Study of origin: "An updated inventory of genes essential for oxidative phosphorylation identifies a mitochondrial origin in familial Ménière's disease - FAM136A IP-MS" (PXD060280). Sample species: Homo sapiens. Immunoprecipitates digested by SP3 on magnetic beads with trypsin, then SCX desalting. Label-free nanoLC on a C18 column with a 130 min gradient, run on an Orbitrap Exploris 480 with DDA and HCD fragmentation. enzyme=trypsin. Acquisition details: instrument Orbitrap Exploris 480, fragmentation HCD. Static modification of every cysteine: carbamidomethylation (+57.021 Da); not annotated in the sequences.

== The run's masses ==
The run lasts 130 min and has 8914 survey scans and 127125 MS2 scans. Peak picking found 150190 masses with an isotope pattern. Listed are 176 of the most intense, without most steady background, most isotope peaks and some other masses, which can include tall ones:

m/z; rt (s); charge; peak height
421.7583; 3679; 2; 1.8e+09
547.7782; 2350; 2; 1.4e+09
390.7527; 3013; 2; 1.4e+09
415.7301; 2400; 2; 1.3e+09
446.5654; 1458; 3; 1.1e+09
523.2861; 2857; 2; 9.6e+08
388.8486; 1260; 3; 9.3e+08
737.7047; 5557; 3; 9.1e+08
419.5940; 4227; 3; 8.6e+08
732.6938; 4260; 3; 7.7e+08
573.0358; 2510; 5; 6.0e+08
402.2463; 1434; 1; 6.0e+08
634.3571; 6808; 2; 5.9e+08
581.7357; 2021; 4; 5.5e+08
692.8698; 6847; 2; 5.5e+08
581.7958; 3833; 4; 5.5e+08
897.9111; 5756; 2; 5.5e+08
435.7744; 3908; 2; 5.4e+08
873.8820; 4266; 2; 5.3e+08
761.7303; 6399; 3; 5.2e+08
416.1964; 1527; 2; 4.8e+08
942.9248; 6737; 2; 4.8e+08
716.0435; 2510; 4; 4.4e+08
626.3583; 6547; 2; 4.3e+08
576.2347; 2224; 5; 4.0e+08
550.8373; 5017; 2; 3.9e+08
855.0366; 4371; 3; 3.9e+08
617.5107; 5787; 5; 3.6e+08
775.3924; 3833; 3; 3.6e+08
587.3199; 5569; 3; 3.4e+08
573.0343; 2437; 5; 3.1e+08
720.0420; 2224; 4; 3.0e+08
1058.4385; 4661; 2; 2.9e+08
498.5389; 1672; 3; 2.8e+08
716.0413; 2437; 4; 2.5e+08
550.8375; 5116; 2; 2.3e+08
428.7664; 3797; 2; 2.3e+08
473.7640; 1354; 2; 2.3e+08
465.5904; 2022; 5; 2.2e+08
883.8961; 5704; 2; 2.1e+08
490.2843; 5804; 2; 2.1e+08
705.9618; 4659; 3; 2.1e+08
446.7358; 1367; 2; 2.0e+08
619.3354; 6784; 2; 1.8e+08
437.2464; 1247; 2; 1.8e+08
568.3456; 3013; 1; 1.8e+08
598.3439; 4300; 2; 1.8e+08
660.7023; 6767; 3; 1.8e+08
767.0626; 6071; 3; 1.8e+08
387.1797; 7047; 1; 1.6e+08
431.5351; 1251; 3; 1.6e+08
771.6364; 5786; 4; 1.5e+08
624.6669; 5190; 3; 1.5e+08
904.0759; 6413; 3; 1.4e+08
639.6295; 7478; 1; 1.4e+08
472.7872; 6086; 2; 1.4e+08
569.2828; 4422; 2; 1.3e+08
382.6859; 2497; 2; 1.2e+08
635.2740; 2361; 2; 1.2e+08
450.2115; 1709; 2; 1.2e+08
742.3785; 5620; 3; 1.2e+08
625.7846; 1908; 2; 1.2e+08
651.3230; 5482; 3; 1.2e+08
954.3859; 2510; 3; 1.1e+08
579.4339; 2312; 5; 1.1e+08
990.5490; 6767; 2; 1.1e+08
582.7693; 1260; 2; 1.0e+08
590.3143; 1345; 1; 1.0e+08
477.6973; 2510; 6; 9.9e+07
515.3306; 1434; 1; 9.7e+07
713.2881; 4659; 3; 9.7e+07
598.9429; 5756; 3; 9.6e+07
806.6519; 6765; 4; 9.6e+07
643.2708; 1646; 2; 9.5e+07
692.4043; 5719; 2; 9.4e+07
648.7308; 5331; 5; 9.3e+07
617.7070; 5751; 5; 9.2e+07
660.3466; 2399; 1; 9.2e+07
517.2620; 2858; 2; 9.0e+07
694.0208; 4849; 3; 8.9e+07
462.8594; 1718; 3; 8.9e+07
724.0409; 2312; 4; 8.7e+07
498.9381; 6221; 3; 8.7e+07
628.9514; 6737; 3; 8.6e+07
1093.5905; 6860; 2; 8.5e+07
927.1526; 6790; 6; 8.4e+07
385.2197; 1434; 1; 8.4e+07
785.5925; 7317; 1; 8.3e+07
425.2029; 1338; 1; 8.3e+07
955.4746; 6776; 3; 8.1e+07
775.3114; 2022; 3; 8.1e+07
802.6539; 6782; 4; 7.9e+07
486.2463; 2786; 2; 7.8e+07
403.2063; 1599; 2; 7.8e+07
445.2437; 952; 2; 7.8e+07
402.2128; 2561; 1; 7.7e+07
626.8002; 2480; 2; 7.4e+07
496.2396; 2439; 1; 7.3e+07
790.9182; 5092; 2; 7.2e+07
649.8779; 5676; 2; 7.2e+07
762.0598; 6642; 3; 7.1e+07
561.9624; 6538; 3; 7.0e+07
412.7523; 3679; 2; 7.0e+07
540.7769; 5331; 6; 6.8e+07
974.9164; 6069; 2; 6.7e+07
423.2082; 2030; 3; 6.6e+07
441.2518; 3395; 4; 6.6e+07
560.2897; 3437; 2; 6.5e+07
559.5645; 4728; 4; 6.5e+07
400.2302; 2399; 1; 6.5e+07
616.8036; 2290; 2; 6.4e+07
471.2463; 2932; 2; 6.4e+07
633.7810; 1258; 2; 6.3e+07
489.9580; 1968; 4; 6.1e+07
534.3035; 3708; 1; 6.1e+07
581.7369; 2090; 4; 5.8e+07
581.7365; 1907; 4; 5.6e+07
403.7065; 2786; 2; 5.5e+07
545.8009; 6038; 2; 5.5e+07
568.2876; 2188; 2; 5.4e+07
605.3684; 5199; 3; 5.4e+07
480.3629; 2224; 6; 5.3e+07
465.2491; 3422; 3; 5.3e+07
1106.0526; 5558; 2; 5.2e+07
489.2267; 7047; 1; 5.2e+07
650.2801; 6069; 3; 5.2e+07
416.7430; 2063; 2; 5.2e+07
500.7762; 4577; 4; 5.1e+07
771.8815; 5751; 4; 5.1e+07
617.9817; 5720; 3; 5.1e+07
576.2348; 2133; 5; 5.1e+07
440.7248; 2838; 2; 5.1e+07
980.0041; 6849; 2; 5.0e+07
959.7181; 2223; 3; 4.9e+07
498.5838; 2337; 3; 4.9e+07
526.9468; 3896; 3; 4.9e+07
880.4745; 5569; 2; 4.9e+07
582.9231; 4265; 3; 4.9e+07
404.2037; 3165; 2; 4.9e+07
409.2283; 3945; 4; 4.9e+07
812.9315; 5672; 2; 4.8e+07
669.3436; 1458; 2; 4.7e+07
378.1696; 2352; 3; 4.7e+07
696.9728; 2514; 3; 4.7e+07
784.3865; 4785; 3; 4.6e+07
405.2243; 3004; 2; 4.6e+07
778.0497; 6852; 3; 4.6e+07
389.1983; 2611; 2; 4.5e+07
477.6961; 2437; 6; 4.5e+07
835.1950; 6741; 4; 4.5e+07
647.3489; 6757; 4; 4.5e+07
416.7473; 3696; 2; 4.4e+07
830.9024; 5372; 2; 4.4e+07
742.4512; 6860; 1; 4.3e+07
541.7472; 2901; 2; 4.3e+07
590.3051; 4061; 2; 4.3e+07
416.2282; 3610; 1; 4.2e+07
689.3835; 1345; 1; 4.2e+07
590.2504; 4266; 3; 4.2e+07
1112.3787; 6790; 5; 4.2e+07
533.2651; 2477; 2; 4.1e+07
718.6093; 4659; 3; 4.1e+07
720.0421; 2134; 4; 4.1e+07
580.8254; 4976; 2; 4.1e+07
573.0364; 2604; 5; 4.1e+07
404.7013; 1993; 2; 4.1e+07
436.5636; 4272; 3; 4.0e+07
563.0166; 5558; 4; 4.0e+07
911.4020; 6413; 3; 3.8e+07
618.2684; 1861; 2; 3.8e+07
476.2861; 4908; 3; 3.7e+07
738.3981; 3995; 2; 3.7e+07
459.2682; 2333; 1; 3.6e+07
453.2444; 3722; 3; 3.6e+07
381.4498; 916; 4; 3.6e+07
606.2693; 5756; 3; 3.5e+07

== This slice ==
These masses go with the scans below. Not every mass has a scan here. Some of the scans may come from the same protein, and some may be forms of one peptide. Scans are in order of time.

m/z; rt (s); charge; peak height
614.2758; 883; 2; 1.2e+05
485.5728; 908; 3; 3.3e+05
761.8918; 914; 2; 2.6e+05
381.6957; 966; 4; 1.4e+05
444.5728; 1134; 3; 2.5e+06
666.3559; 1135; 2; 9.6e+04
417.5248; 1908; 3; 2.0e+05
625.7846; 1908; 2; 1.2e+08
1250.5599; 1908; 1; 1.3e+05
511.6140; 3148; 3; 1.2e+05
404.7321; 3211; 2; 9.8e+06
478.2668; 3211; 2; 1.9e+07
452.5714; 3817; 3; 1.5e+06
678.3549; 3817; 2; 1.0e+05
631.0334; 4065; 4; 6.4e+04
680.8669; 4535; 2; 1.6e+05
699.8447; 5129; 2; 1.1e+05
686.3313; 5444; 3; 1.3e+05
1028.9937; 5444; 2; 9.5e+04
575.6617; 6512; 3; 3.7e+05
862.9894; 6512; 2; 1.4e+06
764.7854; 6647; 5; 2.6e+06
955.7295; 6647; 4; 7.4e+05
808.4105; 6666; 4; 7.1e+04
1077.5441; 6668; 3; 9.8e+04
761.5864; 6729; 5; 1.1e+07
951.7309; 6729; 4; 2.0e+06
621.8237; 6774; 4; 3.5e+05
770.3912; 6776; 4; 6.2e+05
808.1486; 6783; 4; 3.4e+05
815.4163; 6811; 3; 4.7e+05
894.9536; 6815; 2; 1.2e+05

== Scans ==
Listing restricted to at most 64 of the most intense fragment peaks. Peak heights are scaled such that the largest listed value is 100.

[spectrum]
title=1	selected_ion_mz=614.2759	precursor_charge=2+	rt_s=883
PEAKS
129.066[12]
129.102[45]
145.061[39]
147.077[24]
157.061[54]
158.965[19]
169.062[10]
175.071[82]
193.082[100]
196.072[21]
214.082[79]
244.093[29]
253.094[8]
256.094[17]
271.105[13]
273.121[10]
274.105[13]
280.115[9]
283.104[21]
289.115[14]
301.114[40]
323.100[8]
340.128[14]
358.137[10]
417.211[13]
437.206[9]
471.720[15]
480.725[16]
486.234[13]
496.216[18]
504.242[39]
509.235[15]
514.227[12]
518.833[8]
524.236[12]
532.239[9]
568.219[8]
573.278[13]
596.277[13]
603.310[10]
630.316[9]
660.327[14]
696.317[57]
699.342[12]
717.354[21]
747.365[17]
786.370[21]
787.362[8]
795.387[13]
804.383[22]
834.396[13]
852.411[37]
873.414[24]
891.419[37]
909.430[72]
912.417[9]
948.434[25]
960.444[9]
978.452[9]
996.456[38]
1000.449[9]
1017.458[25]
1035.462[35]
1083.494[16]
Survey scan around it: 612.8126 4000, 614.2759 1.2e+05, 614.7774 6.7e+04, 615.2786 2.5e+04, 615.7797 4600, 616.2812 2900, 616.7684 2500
Peptide call: GSSSGGVKSSGGSSS
Chance of being right: 99%
Marked peaks: 145.06 is b2, 175.07 is y2-H2O, 193.08 is y2, 214.08 is b3-H2O, 280.12 is y3, 289.12 is int. SSGG, 301.11 is b4-H2O, 358.14 is b5-H2O, 437.21 is b11-H2O^2+, 504.24 is a7, 509.24 is b13-H2O^2+, 514.23 is b7-H2O, 532.24 is b7, 568.22 is y7, 660.33 is b8, 696.32 is y8, 747.37 is b9, 795.39 is y9, 834.40 is b10, 852.41 is y10, 873.41 is b11-H2O, 891.42 is b11, 909.43 is y11, 948.43 is b12, 978.45 is y12-H2O, 996.46 is y12, 1017.46 is b13-H2O, 1035.46 is b13, 1083.49 is y13

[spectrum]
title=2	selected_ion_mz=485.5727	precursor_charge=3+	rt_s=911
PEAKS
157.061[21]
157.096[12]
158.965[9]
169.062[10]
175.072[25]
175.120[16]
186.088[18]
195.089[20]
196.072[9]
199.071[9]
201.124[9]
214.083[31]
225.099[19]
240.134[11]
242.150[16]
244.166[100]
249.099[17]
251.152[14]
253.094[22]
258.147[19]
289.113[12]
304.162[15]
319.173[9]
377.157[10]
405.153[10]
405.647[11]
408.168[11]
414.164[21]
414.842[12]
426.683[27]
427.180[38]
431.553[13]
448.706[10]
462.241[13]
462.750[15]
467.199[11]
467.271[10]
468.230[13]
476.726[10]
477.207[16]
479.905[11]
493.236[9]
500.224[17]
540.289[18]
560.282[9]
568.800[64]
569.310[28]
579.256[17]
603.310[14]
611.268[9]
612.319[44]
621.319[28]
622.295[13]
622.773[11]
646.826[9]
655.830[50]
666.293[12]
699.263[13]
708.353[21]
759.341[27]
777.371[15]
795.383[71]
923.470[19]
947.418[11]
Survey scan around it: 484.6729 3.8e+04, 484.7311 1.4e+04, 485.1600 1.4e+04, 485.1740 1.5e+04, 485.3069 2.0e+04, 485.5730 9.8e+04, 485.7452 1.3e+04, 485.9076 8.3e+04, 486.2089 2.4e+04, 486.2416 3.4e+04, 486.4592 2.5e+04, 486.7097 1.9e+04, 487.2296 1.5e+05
Peptide call: GSSSGGVKSSGGSSSVK
Chance of being right: 99%
Marked peaks: 214.08 is b3-H2O, 289.11 is int. SSGG, 462.24 is y10^2+, 479.91 is precursor-NH3^3+, 540.29 is y12^2+, 560.28 is y13-NH3^2+, 568.80 is y13^2+, 603.31 is y7-H2O, 612.32 is y14^2+, 621.32 is y7, 646.83 is y15-H2O^2+, 655.83 is y15^2+, 708.35 is y8, 777.37 is y9-H2O, 795.38 is y9, 923.47 is y10

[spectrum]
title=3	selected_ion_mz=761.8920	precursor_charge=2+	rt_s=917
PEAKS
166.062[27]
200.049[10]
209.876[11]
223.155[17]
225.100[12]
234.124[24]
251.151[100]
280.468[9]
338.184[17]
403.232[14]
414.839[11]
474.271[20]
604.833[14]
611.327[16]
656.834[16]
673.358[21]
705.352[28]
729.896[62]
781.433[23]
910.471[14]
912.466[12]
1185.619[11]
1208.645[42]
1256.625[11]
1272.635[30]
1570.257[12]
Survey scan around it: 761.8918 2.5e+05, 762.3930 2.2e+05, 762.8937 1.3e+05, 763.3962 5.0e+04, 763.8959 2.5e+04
Peptide call: LHSM(ox)KEGIHAQQK
Chance of being right: 99%
Marked peaks: 223.16 is a2, 225.10 is int. HS, 251.15 is b2, 338.18 is b3, 403.23 is y3, 474.27 is y4, 611.33 is y5, 673.36 is y12-CH4SO^2+, 705.35 is y12^2+, 729.90 is precursor-CH4SO^2+, 781.43 is y7, 910.47 is y8, 912.47 is b8, 1185.62 is y10, 1208.65 is y11-CH4SO, 1272.64 is y11

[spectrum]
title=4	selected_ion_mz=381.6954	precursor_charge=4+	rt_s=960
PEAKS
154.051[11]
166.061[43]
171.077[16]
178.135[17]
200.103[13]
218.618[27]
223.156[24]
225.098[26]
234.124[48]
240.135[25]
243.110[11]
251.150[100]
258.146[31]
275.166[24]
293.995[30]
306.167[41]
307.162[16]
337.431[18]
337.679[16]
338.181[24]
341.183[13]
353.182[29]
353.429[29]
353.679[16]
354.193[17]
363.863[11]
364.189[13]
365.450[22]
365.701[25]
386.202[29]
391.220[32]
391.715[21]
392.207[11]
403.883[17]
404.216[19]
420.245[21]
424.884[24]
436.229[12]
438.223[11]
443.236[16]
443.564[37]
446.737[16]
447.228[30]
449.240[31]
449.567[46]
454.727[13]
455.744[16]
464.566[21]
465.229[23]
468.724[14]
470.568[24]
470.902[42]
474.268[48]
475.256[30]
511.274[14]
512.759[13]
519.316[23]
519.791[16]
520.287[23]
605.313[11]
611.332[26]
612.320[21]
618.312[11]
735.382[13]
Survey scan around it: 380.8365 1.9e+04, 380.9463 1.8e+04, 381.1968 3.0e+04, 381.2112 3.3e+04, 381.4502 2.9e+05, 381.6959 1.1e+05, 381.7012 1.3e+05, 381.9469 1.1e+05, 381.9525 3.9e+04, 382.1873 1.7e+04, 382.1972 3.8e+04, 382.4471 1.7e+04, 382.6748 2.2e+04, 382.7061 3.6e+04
Peptide call: LHSM(ox)KEGIHAQQK selected as M+1
Chance of being right: 60%
Runners-up: LHSM(ox)KEGIHAQQ(deam)K, 15%; LHSM(ox)KEGIHAQ(deam)QK, 5%
Marked peaks, taking the likeliest candidate: 223.16 is a2, 243.11 is b4^2+, 251.15 is b2, 258.15 is y2-NH3, 275.17 is y2, 306.17 is y5^2+, 307.16 is b5^2+, 338.18 is b3, 353.18 is y12^4+, 353.43 is y12^4+ M+1, 353.68 is y12^4+ M+2, 354.19 is y6-NH3^2+, 365.45 is precursor-CH4SO^4+, 365.70 is precursor-CH4SO^4+ M+1, 386.20 is y3-NH3, 391.22 is y7^2+, 424.88 is y11^3+, 446.74 is y8-H2O^2+, 447.23 is y8-NH3^2+, 455.74 is y8^2+, 470.57 is y12^3+, 470.90 is y12^3+ M+1, 474.27 is y4, 511.27 is y9-NH3^2+, 519.79 is y9^2+, 611.33 is y5, 735.38 is b7-CH4SO

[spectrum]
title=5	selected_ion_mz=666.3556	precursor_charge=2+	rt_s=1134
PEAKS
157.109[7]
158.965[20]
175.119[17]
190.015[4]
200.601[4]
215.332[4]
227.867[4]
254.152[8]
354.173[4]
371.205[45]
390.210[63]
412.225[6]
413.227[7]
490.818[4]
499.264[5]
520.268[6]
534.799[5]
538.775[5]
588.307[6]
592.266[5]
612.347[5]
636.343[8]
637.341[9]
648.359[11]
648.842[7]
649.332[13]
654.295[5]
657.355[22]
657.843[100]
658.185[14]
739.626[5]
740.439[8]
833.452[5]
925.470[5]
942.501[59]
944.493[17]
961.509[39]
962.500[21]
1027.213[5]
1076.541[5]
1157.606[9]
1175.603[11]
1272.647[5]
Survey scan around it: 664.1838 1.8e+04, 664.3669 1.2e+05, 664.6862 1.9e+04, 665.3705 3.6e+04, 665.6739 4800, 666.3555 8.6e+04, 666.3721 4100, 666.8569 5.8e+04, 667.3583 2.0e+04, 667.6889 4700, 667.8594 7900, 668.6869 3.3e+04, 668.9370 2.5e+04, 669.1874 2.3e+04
Peptide call: RVDQLKSDQSR
Chance of being right: 99%
Marked peaks: 157.11 is y1-H2O, 175.12 is y1, 354.17 is b3-NH3, 371.21 is b3, 390.21 is y3, 499.26 is b4, 538.78 is y9^2+, 588.31 is y10^2+, 592.27 is y5, 612.35 is b5, 657.36 is precursor-H2O^2+, 657.84 is precursor-NH3^2+, 740.44 is b6, 833.45 is y7, 925.47 is b8-NH3, 942.50 is b8, 944.49 is y8-NH3, 961.51 is y8, 1076.54 is y9, 1157.61 is b10, 1175.60 is y10

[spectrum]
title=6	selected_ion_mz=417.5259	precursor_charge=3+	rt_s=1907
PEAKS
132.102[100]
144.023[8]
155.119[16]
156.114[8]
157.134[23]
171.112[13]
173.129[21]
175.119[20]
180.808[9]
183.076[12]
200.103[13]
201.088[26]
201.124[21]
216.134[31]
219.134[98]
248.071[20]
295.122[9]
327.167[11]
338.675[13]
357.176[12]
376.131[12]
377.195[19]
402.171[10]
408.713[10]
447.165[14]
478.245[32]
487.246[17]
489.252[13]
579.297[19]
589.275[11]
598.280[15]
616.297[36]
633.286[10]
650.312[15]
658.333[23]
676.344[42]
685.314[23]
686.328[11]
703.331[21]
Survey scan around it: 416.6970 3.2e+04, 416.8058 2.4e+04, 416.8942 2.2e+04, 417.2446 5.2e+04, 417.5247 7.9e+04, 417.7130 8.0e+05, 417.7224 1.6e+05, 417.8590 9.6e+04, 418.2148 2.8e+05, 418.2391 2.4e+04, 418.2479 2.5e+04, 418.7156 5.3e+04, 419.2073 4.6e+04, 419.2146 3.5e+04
Peptide call: SCQAQPTTMAR
Chance of being right: 99%
Marked peaks: 175.12 is y1, 248.07 is b2, 327.17 is int. QPT, 338.68 is y6^2+, 376.13 is b3, 377.20 is y3, 447.17 is b4, 478.25 is y4, 579.30 is y5, 658.33 is y6-H2O, 676.34 is y6

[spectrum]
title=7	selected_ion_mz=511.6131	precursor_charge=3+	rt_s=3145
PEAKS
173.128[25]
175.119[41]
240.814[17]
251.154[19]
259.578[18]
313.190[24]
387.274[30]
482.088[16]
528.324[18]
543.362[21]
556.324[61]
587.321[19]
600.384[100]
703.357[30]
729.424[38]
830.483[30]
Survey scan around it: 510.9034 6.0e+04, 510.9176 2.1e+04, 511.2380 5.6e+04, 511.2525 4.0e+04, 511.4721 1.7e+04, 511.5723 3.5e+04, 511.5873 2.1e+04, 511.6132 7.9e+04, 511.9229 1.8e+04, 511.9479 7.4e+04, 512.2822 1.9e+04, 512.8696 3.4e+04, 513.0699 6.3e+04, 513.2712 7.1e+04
Peptide call: RLQSAM(ox)TEGGVVLR
Chance of being right: 99%
Marked peaks: 175.12 is y1, 313.19 is int. GGVV, 387.27 is y3, 528.32 is a5, 543.36 is y5, 556.32 is b5, 600.38 is y6, 703.36 is b6, 729.42 is y7, 830.48 is y8

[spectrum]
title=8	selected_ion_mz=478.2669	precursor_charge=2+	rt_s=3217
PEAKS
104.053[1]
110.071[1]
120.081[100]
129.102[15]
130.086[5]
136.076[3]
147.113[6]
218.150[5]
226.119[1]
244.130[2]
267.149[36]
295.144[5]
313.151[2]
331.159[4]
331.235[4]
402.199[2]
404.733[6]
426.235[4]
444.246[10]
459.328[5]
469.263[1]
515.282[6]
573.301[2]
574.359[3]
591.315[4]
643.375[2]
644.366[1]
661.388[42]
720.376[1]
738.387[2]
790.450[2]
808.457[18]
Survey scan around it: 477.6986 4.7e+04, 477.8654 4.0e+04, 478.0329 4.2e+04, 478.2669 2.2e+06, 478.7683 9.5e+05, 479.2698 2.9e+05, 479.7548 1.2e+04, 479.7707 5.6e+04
Peptide call: FFSDKIAK
Chance of being right: 99%
Marked peaks: 120.08 is imm(F), 129.10 is y1-H2O, 130.09 is y1-NH3, 147.11 is y1, 218.15 is y2, 244.13 is int. DK, 267.15 is a2, 295.14 is b2, 313.15 is b5^2+, 331.16 is int. SDK, 331.24 is y3, 404.73 is y7^2+, 444.25 is int. SDKI, 459.33 is y4, 469.26 is precursor-H2O^2+, 574.36 is y5, 643.38 is y6-H2O, 644.37 is y6-NH3, 661.39 is y6, 720.38 is b6-H2O, 738.39 is b6, 790.45 is y7-H2O, 808.46 is y7

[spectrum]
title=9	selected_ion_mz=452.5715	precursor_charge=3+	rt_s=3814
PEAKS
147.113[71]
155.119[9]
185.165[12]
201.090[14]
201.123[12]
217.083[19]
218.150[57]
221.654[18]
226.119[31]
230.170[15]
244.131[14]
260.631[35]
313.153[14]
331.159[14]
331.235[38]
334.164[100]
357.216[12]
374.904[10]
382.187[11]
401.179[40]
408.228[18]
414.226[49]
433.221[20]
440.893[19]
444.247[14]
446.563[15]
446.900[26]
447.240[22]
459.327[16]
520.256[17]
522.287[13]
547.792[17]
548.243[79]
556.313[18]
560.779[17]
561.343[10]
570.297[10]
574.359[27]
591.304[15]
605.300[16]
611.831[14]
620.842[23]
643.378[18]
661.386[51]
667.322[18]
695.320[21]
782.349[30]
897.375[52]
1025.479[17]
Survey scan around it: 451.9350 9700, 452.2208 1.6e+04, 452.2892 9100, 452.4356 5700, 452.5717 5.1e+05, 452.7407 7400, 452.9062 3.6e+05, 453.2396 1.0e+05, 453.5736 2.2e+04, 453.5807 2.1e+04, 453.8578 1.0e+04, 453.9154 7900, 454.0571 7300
Relative to scan 8, this peptide measures about 400.17 Da heavier. The peaks in common include that scan's y1, y2, y3, y4, y5 and y6. Shifted by that mass: that scan's b2 to 695.32 (b5 here).
Peptide call: DERFFSDKIAK
Chance of being right: 99%
Marked peaks: 147.11 is y1, 201.09 is b3^2+, 201.12 is y2-NH3, 217.08 is a2, 218.15 is y2, 221.65 is y4-NH3^2+, 230.17 is y4^2+, 244.13 is int. DK, 313.15 is int. SDK-H2O, 331.16 is int. SDK, 331.24 is y3, 357.22 is int. DKI, 401.18 is b3, 414.23 is y10^3+, 433.22 is int. ERF, 444.25 is int. SDKI, 446.56 is precursor-H2O^3+, 446.90 is precursor-NH3^3+, 459.33 is y4, 520.26 is a4, 548.24 is b4, 556.31 is y9^2+, 560.78 is b9-H2O^2+, 574.36 is y5, 605.30 is b10^2+, 611.83 is y10-H2O^2+, 620.84 is y10^2+, 643.38 is y6-H2O, 661.39 is y6, 667.32 is a5, 695.32 is b5, 782.35 is b6, 897.38 is b7, 1025.48 is b8

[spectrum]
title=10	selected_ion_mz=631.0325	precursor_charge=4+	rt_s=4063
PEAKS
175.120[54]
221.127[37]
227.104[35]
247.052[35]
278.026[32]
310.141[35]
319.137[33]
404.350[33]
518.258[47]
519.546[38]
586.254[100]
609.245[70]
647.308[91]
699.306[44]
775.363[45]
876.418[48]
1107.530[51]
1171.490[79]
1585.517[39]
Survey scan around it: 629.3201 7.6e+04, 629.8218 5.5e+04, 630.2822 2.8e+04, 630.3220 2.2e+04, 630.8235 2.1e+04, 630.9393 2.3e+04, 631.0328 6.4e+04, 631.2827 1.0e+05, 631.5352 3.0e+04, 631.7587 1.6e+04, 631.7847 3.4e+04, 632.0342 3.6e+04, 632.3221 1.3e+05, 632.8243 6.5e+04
Peptide call: RHLANMM(ox)GEDPETFTQEDIDR
Chance of being right: 45%
Runners-up: RHLANM(ox)MGEDPETFTQEDIDR, 40%
These differ only in where the modification sits.
Marked peaks, taking the likeliest candidate: 175.12 is y1, 227.10 is int. PE, 518.26 is y4, 586.25 is b10^2+, 647.31 is y5, 699.31 is b12^2+, 775.36 is y6, 876.42 is y7, 1171.49 is b10

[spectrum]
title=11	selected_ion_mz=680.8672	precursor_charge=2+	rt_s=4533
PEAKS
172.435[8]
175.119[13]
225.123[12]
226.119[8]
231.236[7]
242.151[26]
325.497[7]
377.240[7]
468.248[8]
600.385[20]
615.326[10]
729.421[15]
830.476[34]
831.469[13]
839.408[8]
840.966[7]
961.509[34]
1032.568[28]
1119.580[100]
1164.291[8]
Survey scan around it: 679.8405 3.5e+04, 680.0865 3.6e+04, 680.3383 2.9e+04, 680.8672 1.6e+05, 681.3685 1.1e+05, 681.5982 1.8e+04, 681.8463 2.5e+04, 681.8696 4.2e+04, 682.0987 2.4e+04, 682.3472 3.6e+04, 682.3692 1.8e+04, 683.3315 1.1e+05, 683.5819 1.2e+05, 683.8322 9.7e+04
Compared with scan 7, the neutral mass is about 172.10 Da lighter. Shared peaks include scan 7's y1, y6, y7 and y8.
Peptide call: LQSAMTEGGVVLR
Chance of being right: 99%
Marked peaks: 175.12 is y1, 225.12 is b2-NH3, 242.15 is b2, 600.39 is y6, 615.33 is y12-H2O^2+, 729.42 is y7, 830.48 is y8, 961.51 is y9, 1032.57 is y10, 1119.58 is y11

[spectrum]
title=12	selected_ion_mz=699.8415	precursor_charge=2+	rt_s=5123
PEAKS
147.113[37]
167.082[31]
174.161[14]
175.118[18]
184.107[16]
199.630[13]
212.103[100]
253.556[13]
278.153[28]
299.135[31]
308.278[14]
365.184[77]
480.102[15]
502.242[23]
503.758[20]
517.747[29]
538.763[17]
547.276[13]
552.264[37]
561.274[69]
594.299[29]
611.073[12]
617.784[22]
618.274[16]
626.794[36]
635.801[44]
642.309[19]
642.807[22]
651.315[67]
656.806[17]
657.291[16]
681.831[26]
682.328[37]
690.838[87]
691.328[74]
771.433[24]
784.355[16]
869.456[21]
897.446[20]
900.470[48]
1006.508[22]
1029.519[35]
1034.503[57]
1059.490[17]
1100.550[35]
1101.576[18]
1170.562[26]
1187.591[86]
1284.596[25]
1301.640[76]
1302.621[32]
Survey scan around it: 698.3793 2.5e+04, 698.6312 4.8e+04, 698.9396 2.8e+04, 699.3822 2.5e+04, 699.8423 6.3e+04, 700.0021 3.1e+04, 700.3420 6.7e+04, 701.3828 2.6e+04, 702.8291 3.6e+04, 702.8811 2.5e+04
Peptide call: PNSAEERLHSMK
Chance of being right: 99%
Marked peaks: 147.11 is y1, 184.11 is a2, 212.10 is b2, 278.15 is y2, 299.14 is b3, 365.18 is y3, 502.24 is y4, 517.75 is b9^2+, 552.26 is b10-H2O^2+, 561.27 is b10^2+, 594.30 is y10^2+, 617.78 is b11-H2O^2+, 618.27 is b11-NH3^2+, 626.79 is b11^2+, 642.31 is y11-H2O^2+, 642.81 is y11-NH3^2+, 651.32 is y11^2+, 690.84 is precursor-H2O^2+, 691.33 is precursor-NH3^2+, 771.43 is y6, 784.36 is b7, 897.45 is b8, 900.47 is y7, 1006.51 is a9, 1029.52 is y8, 1034.50 is b9, 1100.55 is y9, 1170.56 is y10-NH3, 1187.59 is y10, 1284.60 is y11-NH3, 1301.64 is y11

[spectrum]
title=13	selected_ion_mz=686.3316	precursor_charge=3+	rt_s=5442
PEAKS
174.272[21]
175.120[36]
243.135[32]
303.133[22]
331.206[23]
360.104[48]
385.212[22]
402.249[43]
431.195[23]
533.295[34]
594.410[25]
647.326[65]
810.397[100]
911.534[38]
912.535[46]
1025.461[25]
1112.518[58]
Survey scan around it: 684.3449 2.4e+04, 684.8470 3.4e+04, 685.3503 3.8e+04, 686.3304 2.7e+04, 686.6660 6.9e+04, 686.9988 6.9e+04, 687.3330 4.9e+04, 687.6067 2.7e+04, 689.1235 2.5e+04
Peptide call: LEGMLSQSVSSQYNMAGVR
Chance of being right: 99%
Marked peaks: 175.12 is y1, 243.14 is b2, 303.13 is int. SQS, 331.21 is y3, 402.25 is y4, 431.20 is b4, 533.30 is y5, 647.33 is y6, 810.40 is y7, 1112.52 is y10

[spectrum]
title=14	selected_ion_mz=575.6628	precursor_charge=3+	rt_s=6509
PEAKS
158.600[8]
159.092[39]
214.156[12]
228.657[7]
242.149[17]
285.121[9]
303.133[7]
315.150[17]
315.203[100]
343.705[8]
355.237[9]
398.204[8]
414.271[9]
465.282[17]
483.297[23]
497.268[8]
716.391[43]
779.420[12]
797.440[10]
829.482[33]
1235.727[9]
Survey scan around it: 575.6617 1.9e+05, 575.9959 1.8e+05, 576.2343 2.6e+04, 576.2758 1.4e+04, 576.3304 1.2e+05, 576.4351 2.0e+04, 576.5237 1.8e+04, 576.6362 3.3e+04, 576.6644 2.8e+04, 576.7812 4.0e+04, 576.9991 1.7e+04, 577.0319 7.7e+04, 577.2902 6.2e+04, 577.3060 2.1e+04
Peptide call: QILQWQVLSNTVPAK
Chance of being right: 99%
Marked peaks: 159.09 is imm(W), 214.16 is a2, 242.15 is b2, 285.12 is int. SNT-H2O, 303.13 is int. SNT, 315.20 is y3, 355.24 is b3, 414.27 is y4, 465.28 is b4-H2O, 483.30 is b4, 716.39 is y7, 779.42 is b6-H2O, 797.44 is b6, 829.48 is y8

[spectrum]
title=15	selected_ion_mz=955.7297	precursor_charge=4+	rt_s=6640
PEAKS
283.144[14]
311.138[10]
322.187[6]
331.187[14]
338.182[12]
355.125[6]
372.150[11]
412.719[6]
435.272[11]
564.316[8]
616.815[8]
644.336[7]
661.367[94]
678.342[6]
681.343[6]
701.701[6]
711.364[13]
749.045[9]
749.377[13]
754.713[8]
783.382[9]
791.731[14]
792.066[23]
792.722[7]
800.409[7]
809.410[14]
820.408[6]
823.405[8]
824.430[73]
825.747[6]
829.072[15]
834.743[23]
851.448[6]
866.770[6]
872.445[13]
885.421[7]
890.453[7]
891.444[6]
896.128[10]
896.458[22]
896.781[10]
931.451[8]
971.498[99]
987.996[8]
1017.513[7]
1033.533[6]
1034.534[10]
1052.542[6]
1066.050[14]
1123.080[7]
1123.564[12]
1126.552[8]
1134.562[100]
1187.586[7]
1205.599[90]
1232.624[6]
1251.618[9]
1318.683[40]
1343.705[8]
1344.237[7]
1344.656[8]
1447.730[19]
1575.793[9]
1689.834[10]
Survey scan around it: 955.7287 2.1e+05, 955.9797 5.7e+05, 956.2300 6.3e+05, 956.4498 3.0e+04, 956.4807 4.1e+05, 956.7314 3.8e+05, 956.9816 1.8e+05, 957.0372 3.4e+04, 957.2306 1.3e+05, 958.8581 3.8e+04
Peptide call: LHSMKEGIHAQQKEPM(ox)IGVNQELAYFYPELFR
Chance of being right: 99%
Marked peaks: 283.14 is int. YF-CO, 311.14 is int. YF, 322.19 is y2, 331.19 is y5^2+, 338.18 is b3, 372.15 is int. NQE, 412.72 is y6^2+, 435.27 is y3, 564.32 is y4, 616.82 is b11^2+, 644.34 is y5-NH3, 661.37 is y5, 749.05 is b20^3+, 749.38 is b20^3+ M+1, 783.38 is b7, 791.73 is b21^3+, 792.07 is b21^3+ M+1, 800.41 is b14-H2O^2+, 809.41 is b14^2+, 824.43 is y6, 834.74 is b22^3+, 872.45 is b23^3+, 896.13 is b24^3+, 896.46 is b8, 931.45 is b16^2+, 971.50 is y7, 988.00 is b17^2+, 1033.53 is b9, 1066.05 is b19^2+, 1123.08 is b20^2+, 1134.56 is y8, 1187.59 is y9-H2O, 1205.60 is y9, 1232.62 is b11, 1251.62 is b22^2+, 1318.68 is y10, 1447.73 is y11, 1575.79 is y12, 1689.83 is y13

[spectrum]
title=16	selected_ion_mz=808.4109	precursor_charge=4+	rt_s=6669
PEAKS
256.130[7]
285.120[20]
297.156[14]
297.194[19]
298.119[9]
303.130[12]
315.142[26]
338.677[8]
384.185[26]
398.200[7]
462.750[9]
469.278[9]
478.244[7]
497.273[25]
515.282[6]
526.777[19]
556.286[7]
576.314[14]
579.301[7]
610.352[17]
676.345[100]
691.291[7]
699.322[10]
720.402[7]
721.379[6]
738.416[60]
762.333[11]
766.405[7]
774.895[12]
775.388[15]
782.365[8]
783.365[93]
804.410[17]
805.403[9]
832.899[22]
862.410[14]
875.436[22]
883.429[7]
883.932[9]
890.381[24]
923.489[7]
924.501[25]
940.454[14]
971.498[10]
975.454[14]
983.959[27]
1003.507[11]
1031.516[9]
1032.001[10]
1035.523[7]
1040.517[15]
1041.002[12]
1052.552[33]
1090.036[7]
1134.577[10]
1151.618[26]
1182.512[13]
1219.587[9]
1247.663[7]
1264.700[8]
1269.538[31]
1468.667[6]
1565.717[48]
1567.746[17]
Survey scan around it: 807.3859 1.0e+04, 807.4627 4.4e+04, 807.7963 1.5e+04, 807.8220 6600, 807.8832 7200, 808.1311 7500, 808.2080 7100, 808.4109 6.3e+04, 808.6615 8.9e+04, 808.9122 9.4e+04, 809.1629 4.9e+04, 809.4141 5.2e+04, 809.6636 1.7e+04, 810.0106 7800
Peptide call: SPAQILQWQVLSNTVP(ox)AKSCQAQPTTMAR selected as M+3
Chance of being right: 90%
Marked peaks: 256.13 is b3, 285.12 is int. SNT-H2O, 297.16 is int. PAQ, 303.13 is int. SNT, 338.68 is y6^2+, 384.19 is b4, 469.28 is a5, 478.24 is y4, 497.27 is b5, 556.29 is int. LQWQ, 579.30 is y5, 610.35 is b6, 676.35 is y6, 720.40 is b7-H2O, 721.38 is b7-NH3, 738.42 is b7, 804.41 is y7, 875.44 is y8, 924.50 is b8, 1003.51 is y9, 1035.52 is b9-NH3, 1052.55 is b9, 1134.58 is b10-NH3, 1151.62 is b10, 1247.66 is b11-NH3, 1264.70 is b11

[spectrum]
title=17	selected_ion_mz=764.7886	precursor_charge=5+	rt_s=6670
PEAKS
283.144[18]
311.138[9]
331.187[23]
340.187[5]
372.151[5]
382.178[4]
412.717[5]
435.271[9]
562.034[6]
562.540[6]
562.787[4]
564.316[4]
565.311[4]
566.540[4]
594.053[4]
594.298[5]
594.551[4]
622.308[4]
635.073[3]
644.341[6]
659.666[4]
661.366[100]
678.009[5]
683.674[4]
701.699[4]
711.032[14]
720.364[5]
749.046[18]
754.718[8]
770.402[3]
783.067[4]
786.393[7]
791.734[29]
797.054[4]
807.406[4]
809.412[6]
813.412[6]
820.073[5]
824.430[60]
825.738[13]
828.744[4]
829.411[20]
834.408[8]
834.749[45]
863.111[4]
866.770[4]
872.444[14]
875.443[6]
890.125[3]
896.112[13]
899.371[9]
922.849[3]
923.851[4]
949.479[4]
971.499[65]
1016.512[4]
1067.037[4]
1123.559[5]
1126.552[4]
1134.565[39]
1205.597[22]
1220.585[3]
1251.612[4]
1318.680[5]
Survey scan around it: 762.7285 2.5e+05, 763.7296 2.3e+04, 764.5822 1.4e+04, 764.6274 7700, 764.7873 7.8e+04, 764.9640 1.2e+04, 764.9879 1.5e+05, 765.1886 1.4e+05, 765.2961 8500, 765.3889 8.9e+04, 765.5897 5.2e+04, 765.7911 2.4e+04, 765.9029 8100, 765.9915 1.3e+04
Same neutral mass as scan 15, in a different charge state. Shared peaks include scan 15's y5, y5^2+, y6, y6^2+, y7, y8, y9 and y10.
Peptide call: LHSMKEGIHAQQKEPM(ox)IGVNQELAYFYPELFR
Chance of being right: 80%
Runners-up: LHSM(ox)KEGIHAQQKEPMIGVNQELAYFYPELFR, 5%
These differ only in where the modification sits.
Marked peaks, taking the likeliest candidate: 283.14 is int. YF-CO, 311.14 is int. YF, 331.19 is y5^2+, 340.19 is int. PEL, 372.15 is int. NQE, 382.18 is int. AYF, 412.72 is y6^2+, 435.27 is y3, 564.32 is y4, 594.30 is y9-H2O^2+, 644.34 is y5-NH3, 661.37 is y5, 678.01 is b18^3+, 711.03 is b19^3+, 749.05 is b20^3+, 791.73 is b21^3+, 807.41 is y6-NH3, 809.41 is b14^2+, 824.43 is y6, 834.75 is b22^3+, 872.44 is b23^3+, 896.11 is b24^3+, 971.50 is y7, 1016.51 is b18^2+, 1134.57 is y8, 1205.60 is y9, 1251.61 is b22^2+, 1318.68 is y10

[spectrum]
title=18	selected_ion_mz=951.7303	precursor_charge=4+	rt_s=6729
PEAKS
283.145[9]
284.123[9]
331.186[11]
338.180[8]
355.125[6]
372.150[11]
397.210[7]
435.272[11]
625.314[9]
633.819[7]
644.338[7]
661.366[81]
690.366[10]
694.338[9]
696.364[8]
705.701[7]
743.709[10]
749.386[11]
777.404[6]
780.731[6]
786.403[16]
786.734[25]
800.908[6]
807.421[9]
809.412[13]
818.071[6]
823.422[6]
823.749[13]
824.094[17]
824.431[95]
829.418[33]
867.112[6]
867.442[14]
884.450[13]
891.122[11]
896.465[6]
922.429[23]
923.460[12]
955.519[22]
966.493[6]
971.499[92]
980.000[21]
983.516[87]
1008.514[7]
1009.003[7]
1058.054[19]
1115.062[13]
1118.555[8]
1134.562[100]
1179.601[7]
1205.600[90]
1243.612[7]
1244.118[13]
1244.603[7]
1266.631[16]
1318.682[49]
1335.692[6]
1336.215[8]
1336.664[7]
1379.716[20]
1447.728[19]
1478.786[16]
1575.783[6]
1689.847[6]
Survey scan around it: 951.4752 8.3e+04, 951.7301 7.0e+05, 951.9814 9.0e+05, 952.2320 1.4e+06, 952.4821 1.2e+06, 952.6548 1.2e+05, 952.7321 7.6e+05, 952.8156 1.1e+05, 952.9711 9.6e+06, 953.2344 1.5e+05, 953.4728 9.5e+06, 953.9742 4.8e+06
Against scan 15, the neutral mass is about 16.00 Da lighter. Recurring here: that scan's y6, y7, y8, y9, y10, y11, y12 and y13. Shifted by that mass, divided by the ion's charge: that scan's b16^2+ to 923.46, b17^2+ to 980.00, b19^2+ to 1058.05, b20^2+ to 1115.06, b20^3+ to 743.71.
Peptide call: LHSMKEGIHAQQKEPMIGVNQELAYFYPELFR
Chance of being right: 99%
Marked peaks: 331.19 is y5^2+, 338.18 is b3, 372.15 is int. NQE, 435.27 is y3, 644.34 is y5-NH3, 661.37 is y5, 705.70 is b19^3+, 743.71 is b20^3+, 786.40 is b21^3+, 786.73 is b21^3+ M+1, 800.91 is b14-NH3^2+, 809.41 is b14^2+, 824.43 is y6, 829.42 is b22^3+, 867.11 is b23^3+, 867.44 is y29^4+, 896.47 is b8, 923.46 is b16^2+, 971.50 is y7, 980.00 is b17^2+, 1008.51 is b18^2+, 1058.05 is b19^2+, 1115.06 is b20^2+, 1134.56 is y8, 1205.60 is y9, 1243.61 is b22^2+, 1244.12 is b22^2+ M+1, 1318.68 is y10, 1335.69 is b24^2+, 1447.73 is y11, 1575.78 is y12, 1689.85 is y13

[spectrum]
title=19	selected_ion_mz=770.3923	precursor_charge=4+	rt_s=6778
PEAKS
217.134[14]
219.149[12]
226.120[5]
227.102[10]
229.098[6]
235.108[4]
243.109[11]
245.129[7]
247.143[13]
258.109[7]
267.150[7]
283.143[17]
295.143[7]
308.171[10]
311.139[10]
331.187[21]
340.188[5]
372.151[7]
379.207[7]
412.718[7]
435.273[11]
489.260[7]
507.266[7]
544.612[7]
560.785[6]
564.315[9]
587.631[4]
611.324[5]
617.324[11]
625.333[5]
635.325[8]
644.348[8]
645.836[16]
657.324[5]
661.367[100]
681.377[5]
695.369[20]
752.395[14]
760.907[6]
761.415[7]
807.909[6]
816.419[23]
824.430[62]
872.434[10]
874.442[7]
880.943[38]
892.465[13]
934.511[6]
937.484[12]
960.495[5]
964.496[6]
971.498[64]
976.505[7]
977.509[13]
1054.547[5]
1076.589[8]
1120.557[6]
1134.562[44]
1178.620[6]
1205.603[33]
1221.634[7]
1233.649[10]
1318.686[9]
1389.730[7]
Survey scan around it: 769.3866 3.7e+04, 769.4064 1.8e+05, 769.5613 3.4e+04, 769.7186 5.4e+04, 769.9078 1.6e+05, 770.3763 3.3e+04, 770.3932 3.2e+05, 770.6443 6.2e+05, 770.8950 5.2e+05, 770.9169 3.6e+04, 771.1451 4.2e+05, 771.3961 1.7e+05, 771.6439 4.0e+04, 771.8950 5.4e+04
Compared with scan 18, the neutral mass is about 725.35 Da lighter. The peaks in common include scan 18's y3, y5, y5^2+, y6, y7, y8, y9 and y10. Moved by the same mass, divided by the ion's charge: scan 18's b16^2+ to 560.79 (b10^2+ here), b17^2+ to 617.32 (b11^2+ here), b18^2+ to 645.84 (b12^2+ here), b19^2+ to 695.37 (b13^2+ here), b20^2+ to 752.40 (b14^2+ here).
Peptide call: GIHAQQKEPMIGVNQELAYFYPELFR
Chance of being right: 99%
Marked peaks: 227.10 is int. EP, 235.11 is int. AY, 243.11 is int. NQ, 245.13 is b5-H2O^2+, 258.11 is int. QE, 283.14 is int. YF-CO, 308.17 is b3, 311.14 is int. YF, 331.19 is y5^2+, 340.19 is int. PEL, 372.15 is int. NQE, 379.21 is b4, 412.72 is y6^2+, 435.27 is y3, 489.26 is b5-H2O, 507.27 is b5, 544.61 is b15^3+, 560.79 is b10^2+, 564.32 is y4, 587.63 is b16^3+, 617.32 is b11^2+, 625.33 is b17^3+, 635.33 is b6, 644.35 is y5-NH3, 645.84 is b12^2+, 661.37 is y5, 695.37 is b13^2+, 752.40 is b14^2+, 807.91 is b15-NH3^2+, 816.42 is b15^2+, 824.43 is y6, 872.43 is b16-NH3^2+, 880.94 is b16^2+, 892.47 is b8, 937.48 is b17^2+, 964.50 is b18-NH3^2+, 971.50 is y7, 1120.56 is b10, 1134.56 is y8, 1205.60 is y9, 1233.65 is b11, 1318.69 is y10, 1389.73 is b13

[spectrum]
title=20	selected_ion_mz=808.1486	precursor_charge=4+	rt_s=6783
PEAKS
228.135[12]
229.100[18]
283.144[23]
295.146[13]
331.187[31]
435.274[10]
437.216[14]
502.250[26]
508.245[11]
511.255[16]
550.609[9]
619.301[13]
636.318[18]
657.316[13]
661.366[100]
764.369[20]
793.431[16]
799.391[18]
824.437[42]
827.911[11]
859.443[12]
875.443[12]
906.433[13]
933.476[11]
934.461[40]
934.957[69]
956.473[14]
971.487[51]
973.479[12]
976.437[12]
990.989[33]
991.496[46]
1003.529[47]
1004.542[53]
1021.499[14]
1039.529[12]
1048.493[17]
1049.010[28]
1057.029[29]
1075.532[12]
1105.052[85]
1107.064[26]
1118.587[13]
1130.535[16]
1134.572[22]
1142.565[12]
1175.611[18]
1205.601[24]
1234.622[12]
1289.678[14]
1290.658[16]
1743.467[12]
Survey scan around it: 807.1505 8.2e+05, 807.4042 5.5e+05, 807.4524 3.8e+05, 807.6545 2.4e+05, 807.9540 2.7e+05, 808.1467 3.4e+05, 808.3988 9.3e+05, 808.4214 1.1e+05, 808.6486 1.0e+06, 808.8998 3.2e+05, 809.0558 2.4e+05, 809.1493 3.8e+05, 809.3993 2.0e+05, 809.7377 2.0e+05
Relative to scan 19, this peptide measures about 151.03 Da heavier. The peaks in common include scan 19's y3, y5, y5^2+, y6, y7, y8 and y9.
Peptide call: EGIHAQQKEPMIGVNQELAYFYPELFR with a sodium ion in place of a proton (+21.982 Da) (unlocalised)
Chance of being right: 90%
Marked peaks: 229.10 is int. PM, 331.19 is y5^2+, 435.27 is y3, 437.22 is b4, 502.25 is b9-H2O^2+, 508.25 is b5, 511.26 is b9^2+, 636.32 is b6, 661.37 is y5, 764.37 is b7, 799.39 is y12^2+, 824.44 is y6, 875.44 is b8-NH3, 934.46 is y15^2+, 934.96 is y15^2+ M+1, 971.49 is y7, 990.99 is y16^2+, 991.50 is y16^2+ M+1, 1021.50 is b9, 1048.49 is b19^2+, 1105.05 is y18^2+, 1134.57 is y8, 1205.60 is y9

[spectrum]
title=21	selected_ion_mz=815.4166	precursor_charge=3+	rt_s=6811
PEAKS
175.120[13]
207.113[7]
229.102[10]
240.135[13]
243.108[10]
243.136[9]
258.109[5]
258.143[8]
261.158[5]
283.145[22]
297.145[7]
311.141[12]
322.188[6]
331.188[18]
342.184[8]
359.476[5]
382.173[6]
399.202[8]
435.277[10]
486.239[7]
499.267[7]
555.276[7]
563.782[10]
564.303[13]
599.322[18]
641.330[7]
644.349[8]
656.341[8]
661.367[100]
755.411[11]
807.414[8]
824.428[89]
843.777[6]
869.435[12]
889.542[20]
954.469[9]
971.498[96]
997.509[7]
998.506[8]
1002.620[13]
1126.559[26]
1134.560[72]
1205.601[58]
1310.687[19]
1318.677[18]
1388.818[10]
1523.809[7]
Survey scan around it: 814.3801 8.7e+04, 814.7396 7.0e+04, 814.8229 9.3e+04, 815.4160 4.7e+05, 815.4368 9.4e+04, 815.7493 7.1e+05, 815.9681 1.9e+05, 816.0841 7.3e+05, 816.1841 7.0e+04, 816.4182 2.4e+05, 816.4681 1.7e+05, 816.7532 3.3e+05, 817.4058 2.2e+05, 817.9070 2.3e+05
Against scan 19, this peptide measures about 634.31 Da lighter. Shared peaks include that scan's y3, y5, y5^2+, y6, y7, y8, y9 and y10. Moved by the same mass, divided by the ion's charge: scan 19's b10 to 486.24 (b4 here), b13 to 755.41 (b7 here), b15^2+ to 499.27 (b9^2+ here), b16^2+ to 563.78 (b10^2+ here).
Peptide call: KEPMIGVNQELAYFYPELFR
Chance of being right: 99%
Marked peaks: 175.12 is y1, 229.10 is int. PM, 240.14 is b2-H2O, 243.11 is int. NQ, 243.14 is int. EL, 258.11 is int. QE, 258.14 is b2, 261.16 is int. LF, 283.15 is int. YF-CO, 311.14 is int. YF, 322.19 is y2, 331.19 is y5^2+, 342.18 is int. PMI, 382.17 is int. AYF, 435.28 is y3, 486.24 is b4, 499.27 is b9^2+, 555.28 is b10-NH3^2+, 563.78 is b10^2+, 599.32 is b5, 644.35 is y5-NH3, 656.34 is b6, 661.37 is y5, 755.41 is b7, 807.41 is y6-NH3, 824.43 is y6, 954.47 is y7-NH3, 971.50 is y7, 997.51 is b9, 998.51 is b9 M+1, 1126.56 is b10, 1134.56 is y8, 1205.60 is y9, 1310.69 is b12, 1318.68 is y10

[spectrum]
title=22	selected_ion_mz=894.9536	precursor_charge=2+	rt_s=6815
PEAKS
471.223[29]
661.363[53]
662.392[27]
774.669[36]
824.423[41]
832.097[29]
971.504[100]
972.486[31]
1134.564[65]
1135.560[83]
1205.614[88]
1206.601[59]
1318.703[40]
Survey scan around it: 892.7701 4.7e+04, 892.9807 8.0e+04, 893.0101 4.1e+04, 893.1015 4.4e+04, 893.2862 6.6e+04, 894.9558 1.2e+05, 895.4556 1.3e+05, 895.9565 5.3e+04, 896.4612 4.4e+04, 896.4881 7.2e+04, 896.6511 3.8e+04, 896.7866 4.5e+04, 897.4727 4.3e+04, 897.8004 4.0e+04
Compared with scan 21, this peptide measures about 655.34 Da lighter. The peaks in common include that scan's y5, y6, y7, y8, y9 and y10. Moved by the same mass: that scan's b10 to 471.22 (b4 here).
Peptide call: VNQELAYFYPELFR
Chance of being right: 90%
Marked peaks: 471.22 is b4, 661.36 is y5, 824.42 is y6, 971.50 is y7, 1134.56 is y8, 1135.56 is y8 M+1, 1205.61 is y9, 1318.70 is y10

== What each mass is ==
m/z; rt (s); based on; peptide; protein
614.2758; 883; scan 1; GSSSGGVKSSGGSSS; KRT1 (or a close relative)
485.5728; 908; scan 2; GSSSGGVKSSGGSSSVK; KRT1 (or a close relative)
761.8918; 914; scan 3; LHSM(ox)KEGIHAQQK; CSN1S1 of Bos taurus, a contaminant
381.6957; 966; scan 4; LHSM(ox)KEGIHAQQK selected as M+1 (uncertain); CSN1S1 of Bos taurus, a contaminant, if the peptide is right
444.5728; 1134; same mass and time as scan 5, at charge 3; RVDQLKSDQSR; KRT1 (or a close relative)
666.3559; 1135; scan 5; RVDQLKSDQSR; KRT1 (or a close relative)
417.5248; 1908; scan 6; SCQAQPTTMAR; CSN3 of Bos taurus, a contaminant
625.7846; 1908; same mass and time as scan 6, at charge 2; SCQAQPTTMAR; CSN3 of Bos taurus, a contaminant
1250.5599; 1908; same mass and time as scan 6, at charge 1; SCQAQPTTMAR; CSN3 of Bos taurus, a contaminant
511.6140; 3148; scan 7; RLQSAM(ox)TEGGVVLR; MRPL18
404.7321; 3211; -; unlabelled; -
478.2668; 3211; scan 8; FFSDKIAK; CSN3 of Bos taurus, a contaminant
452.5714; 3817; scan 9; DERFFSDKIAK; CSN3 of Bos taurus, a contaminant
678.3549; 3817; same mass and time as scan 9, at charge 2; DERFFSDKIAK; CSN3 of Bos taurus, a contaminant
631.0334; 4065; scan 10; RHLANMM(ox)GEDPETFTQEDIDR (site uncertain); MRPS9
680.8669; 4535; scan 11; LQSAMTEGGVVLR; MRPL18
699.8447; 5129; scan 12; PNSAEERLHSMK; CSN1S1 of Bos taurus, a contaminant
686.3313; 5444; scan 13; LEGMLSQSVSSQYNMAGVR; CLNS1A
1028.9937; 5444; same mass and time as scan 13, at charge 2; LEGMLSQSVSSQYNMAGVR; CLNS1A
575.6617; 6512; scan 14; QILQWQVLSNTVPAK; CSN3 of Bos taurus, a contaminant
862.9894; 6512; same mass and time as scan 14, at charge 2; QILQWQVLSNTVPAK; CSN3 of Bos taurus, a contaminant
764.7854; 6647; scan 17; LHSMKEGIHAQQKEPM(ox)IGVNQELAYFYPELFR (site uncertain); CSN1S1 of Bos taurus, a contaminant
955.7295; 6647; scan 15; LHSMKEGIHAQQKEPM(ox)IGVNQELAYFYPELFR; CSN1S1 of Bos taurus, a contaminant
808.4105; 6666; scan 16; SPAQILQWQVLSNTVP(ox)AKSCQAQPTTMAR selected as M+3; CSN3 of Bos taurus, a contaminant
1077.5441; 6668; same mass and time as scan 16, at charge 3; SPAQILQWQVLSNTVP(ox)AKSCQAQPTTMAR selected as M+3; CSN3 of Bos taurus, a contaminant
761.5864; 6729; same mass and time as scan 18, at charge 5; LHSMKEGIHAQQKEPMIGVNQELAYFYPELFR; CSN1S1 of Bos taurus, a contaminant
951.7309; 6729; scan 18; LHSMKEGIHAQQKEPMIGVNQELAYFYPELFR; CSN1S1 of Bos taurus, a contaminant
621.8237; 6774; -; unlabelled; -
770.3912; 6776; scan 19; GIHAQQKEPMIGVNQELAYFYPELFR; CSN1S1 of Bos taurus, a contaminant
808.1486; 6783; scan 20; EGIHAQQKEPMIGVNQELAYFYPELFR and a sodium ion in place of a proton (+21.982 Da), position not fixed by the fragments; CSN1S1 of Bos taurus, a contaminant
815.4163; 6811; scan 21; KEPMIGVNQELAYFYPELFR; CSN1S1 of Bos taurus, a contaminant
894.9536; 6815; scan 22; VNQELAYFYPELFR; CSN1S1 of Bos taurus, a contaminant

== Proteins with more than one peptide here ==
- Scans 1, 2 and 5: 3 peptides of Keratin, type II cytoskeletal 1 (KRT1, P04264). These scans cover residues 241-251 and 617-633 of its 644 residues.
- Scans 3, 12, 15, 17, 18, 19, 20, 21 and 22: 7 peptides of Alpha-S1-casein (CSN1S1, P02662, Bos taurus), a common contaminant. These scans cover residues 128-166 of its 214 residues. Scan 4 may belong here too.
- Scans 6, 8, 9, 14 and 16: 5 peptides of Kappa-casein (CSN3, P02668, Bos taurus), a common contaminant. These scans cover residues 35-45 and 90-118 of its 190 residues.
- Scans 7 and 11: 2 peptides of Large ribosomal subunit protein uL18m (MRPL18, Q9H0U6). These scans cover residues 160-173 of its 180 residues.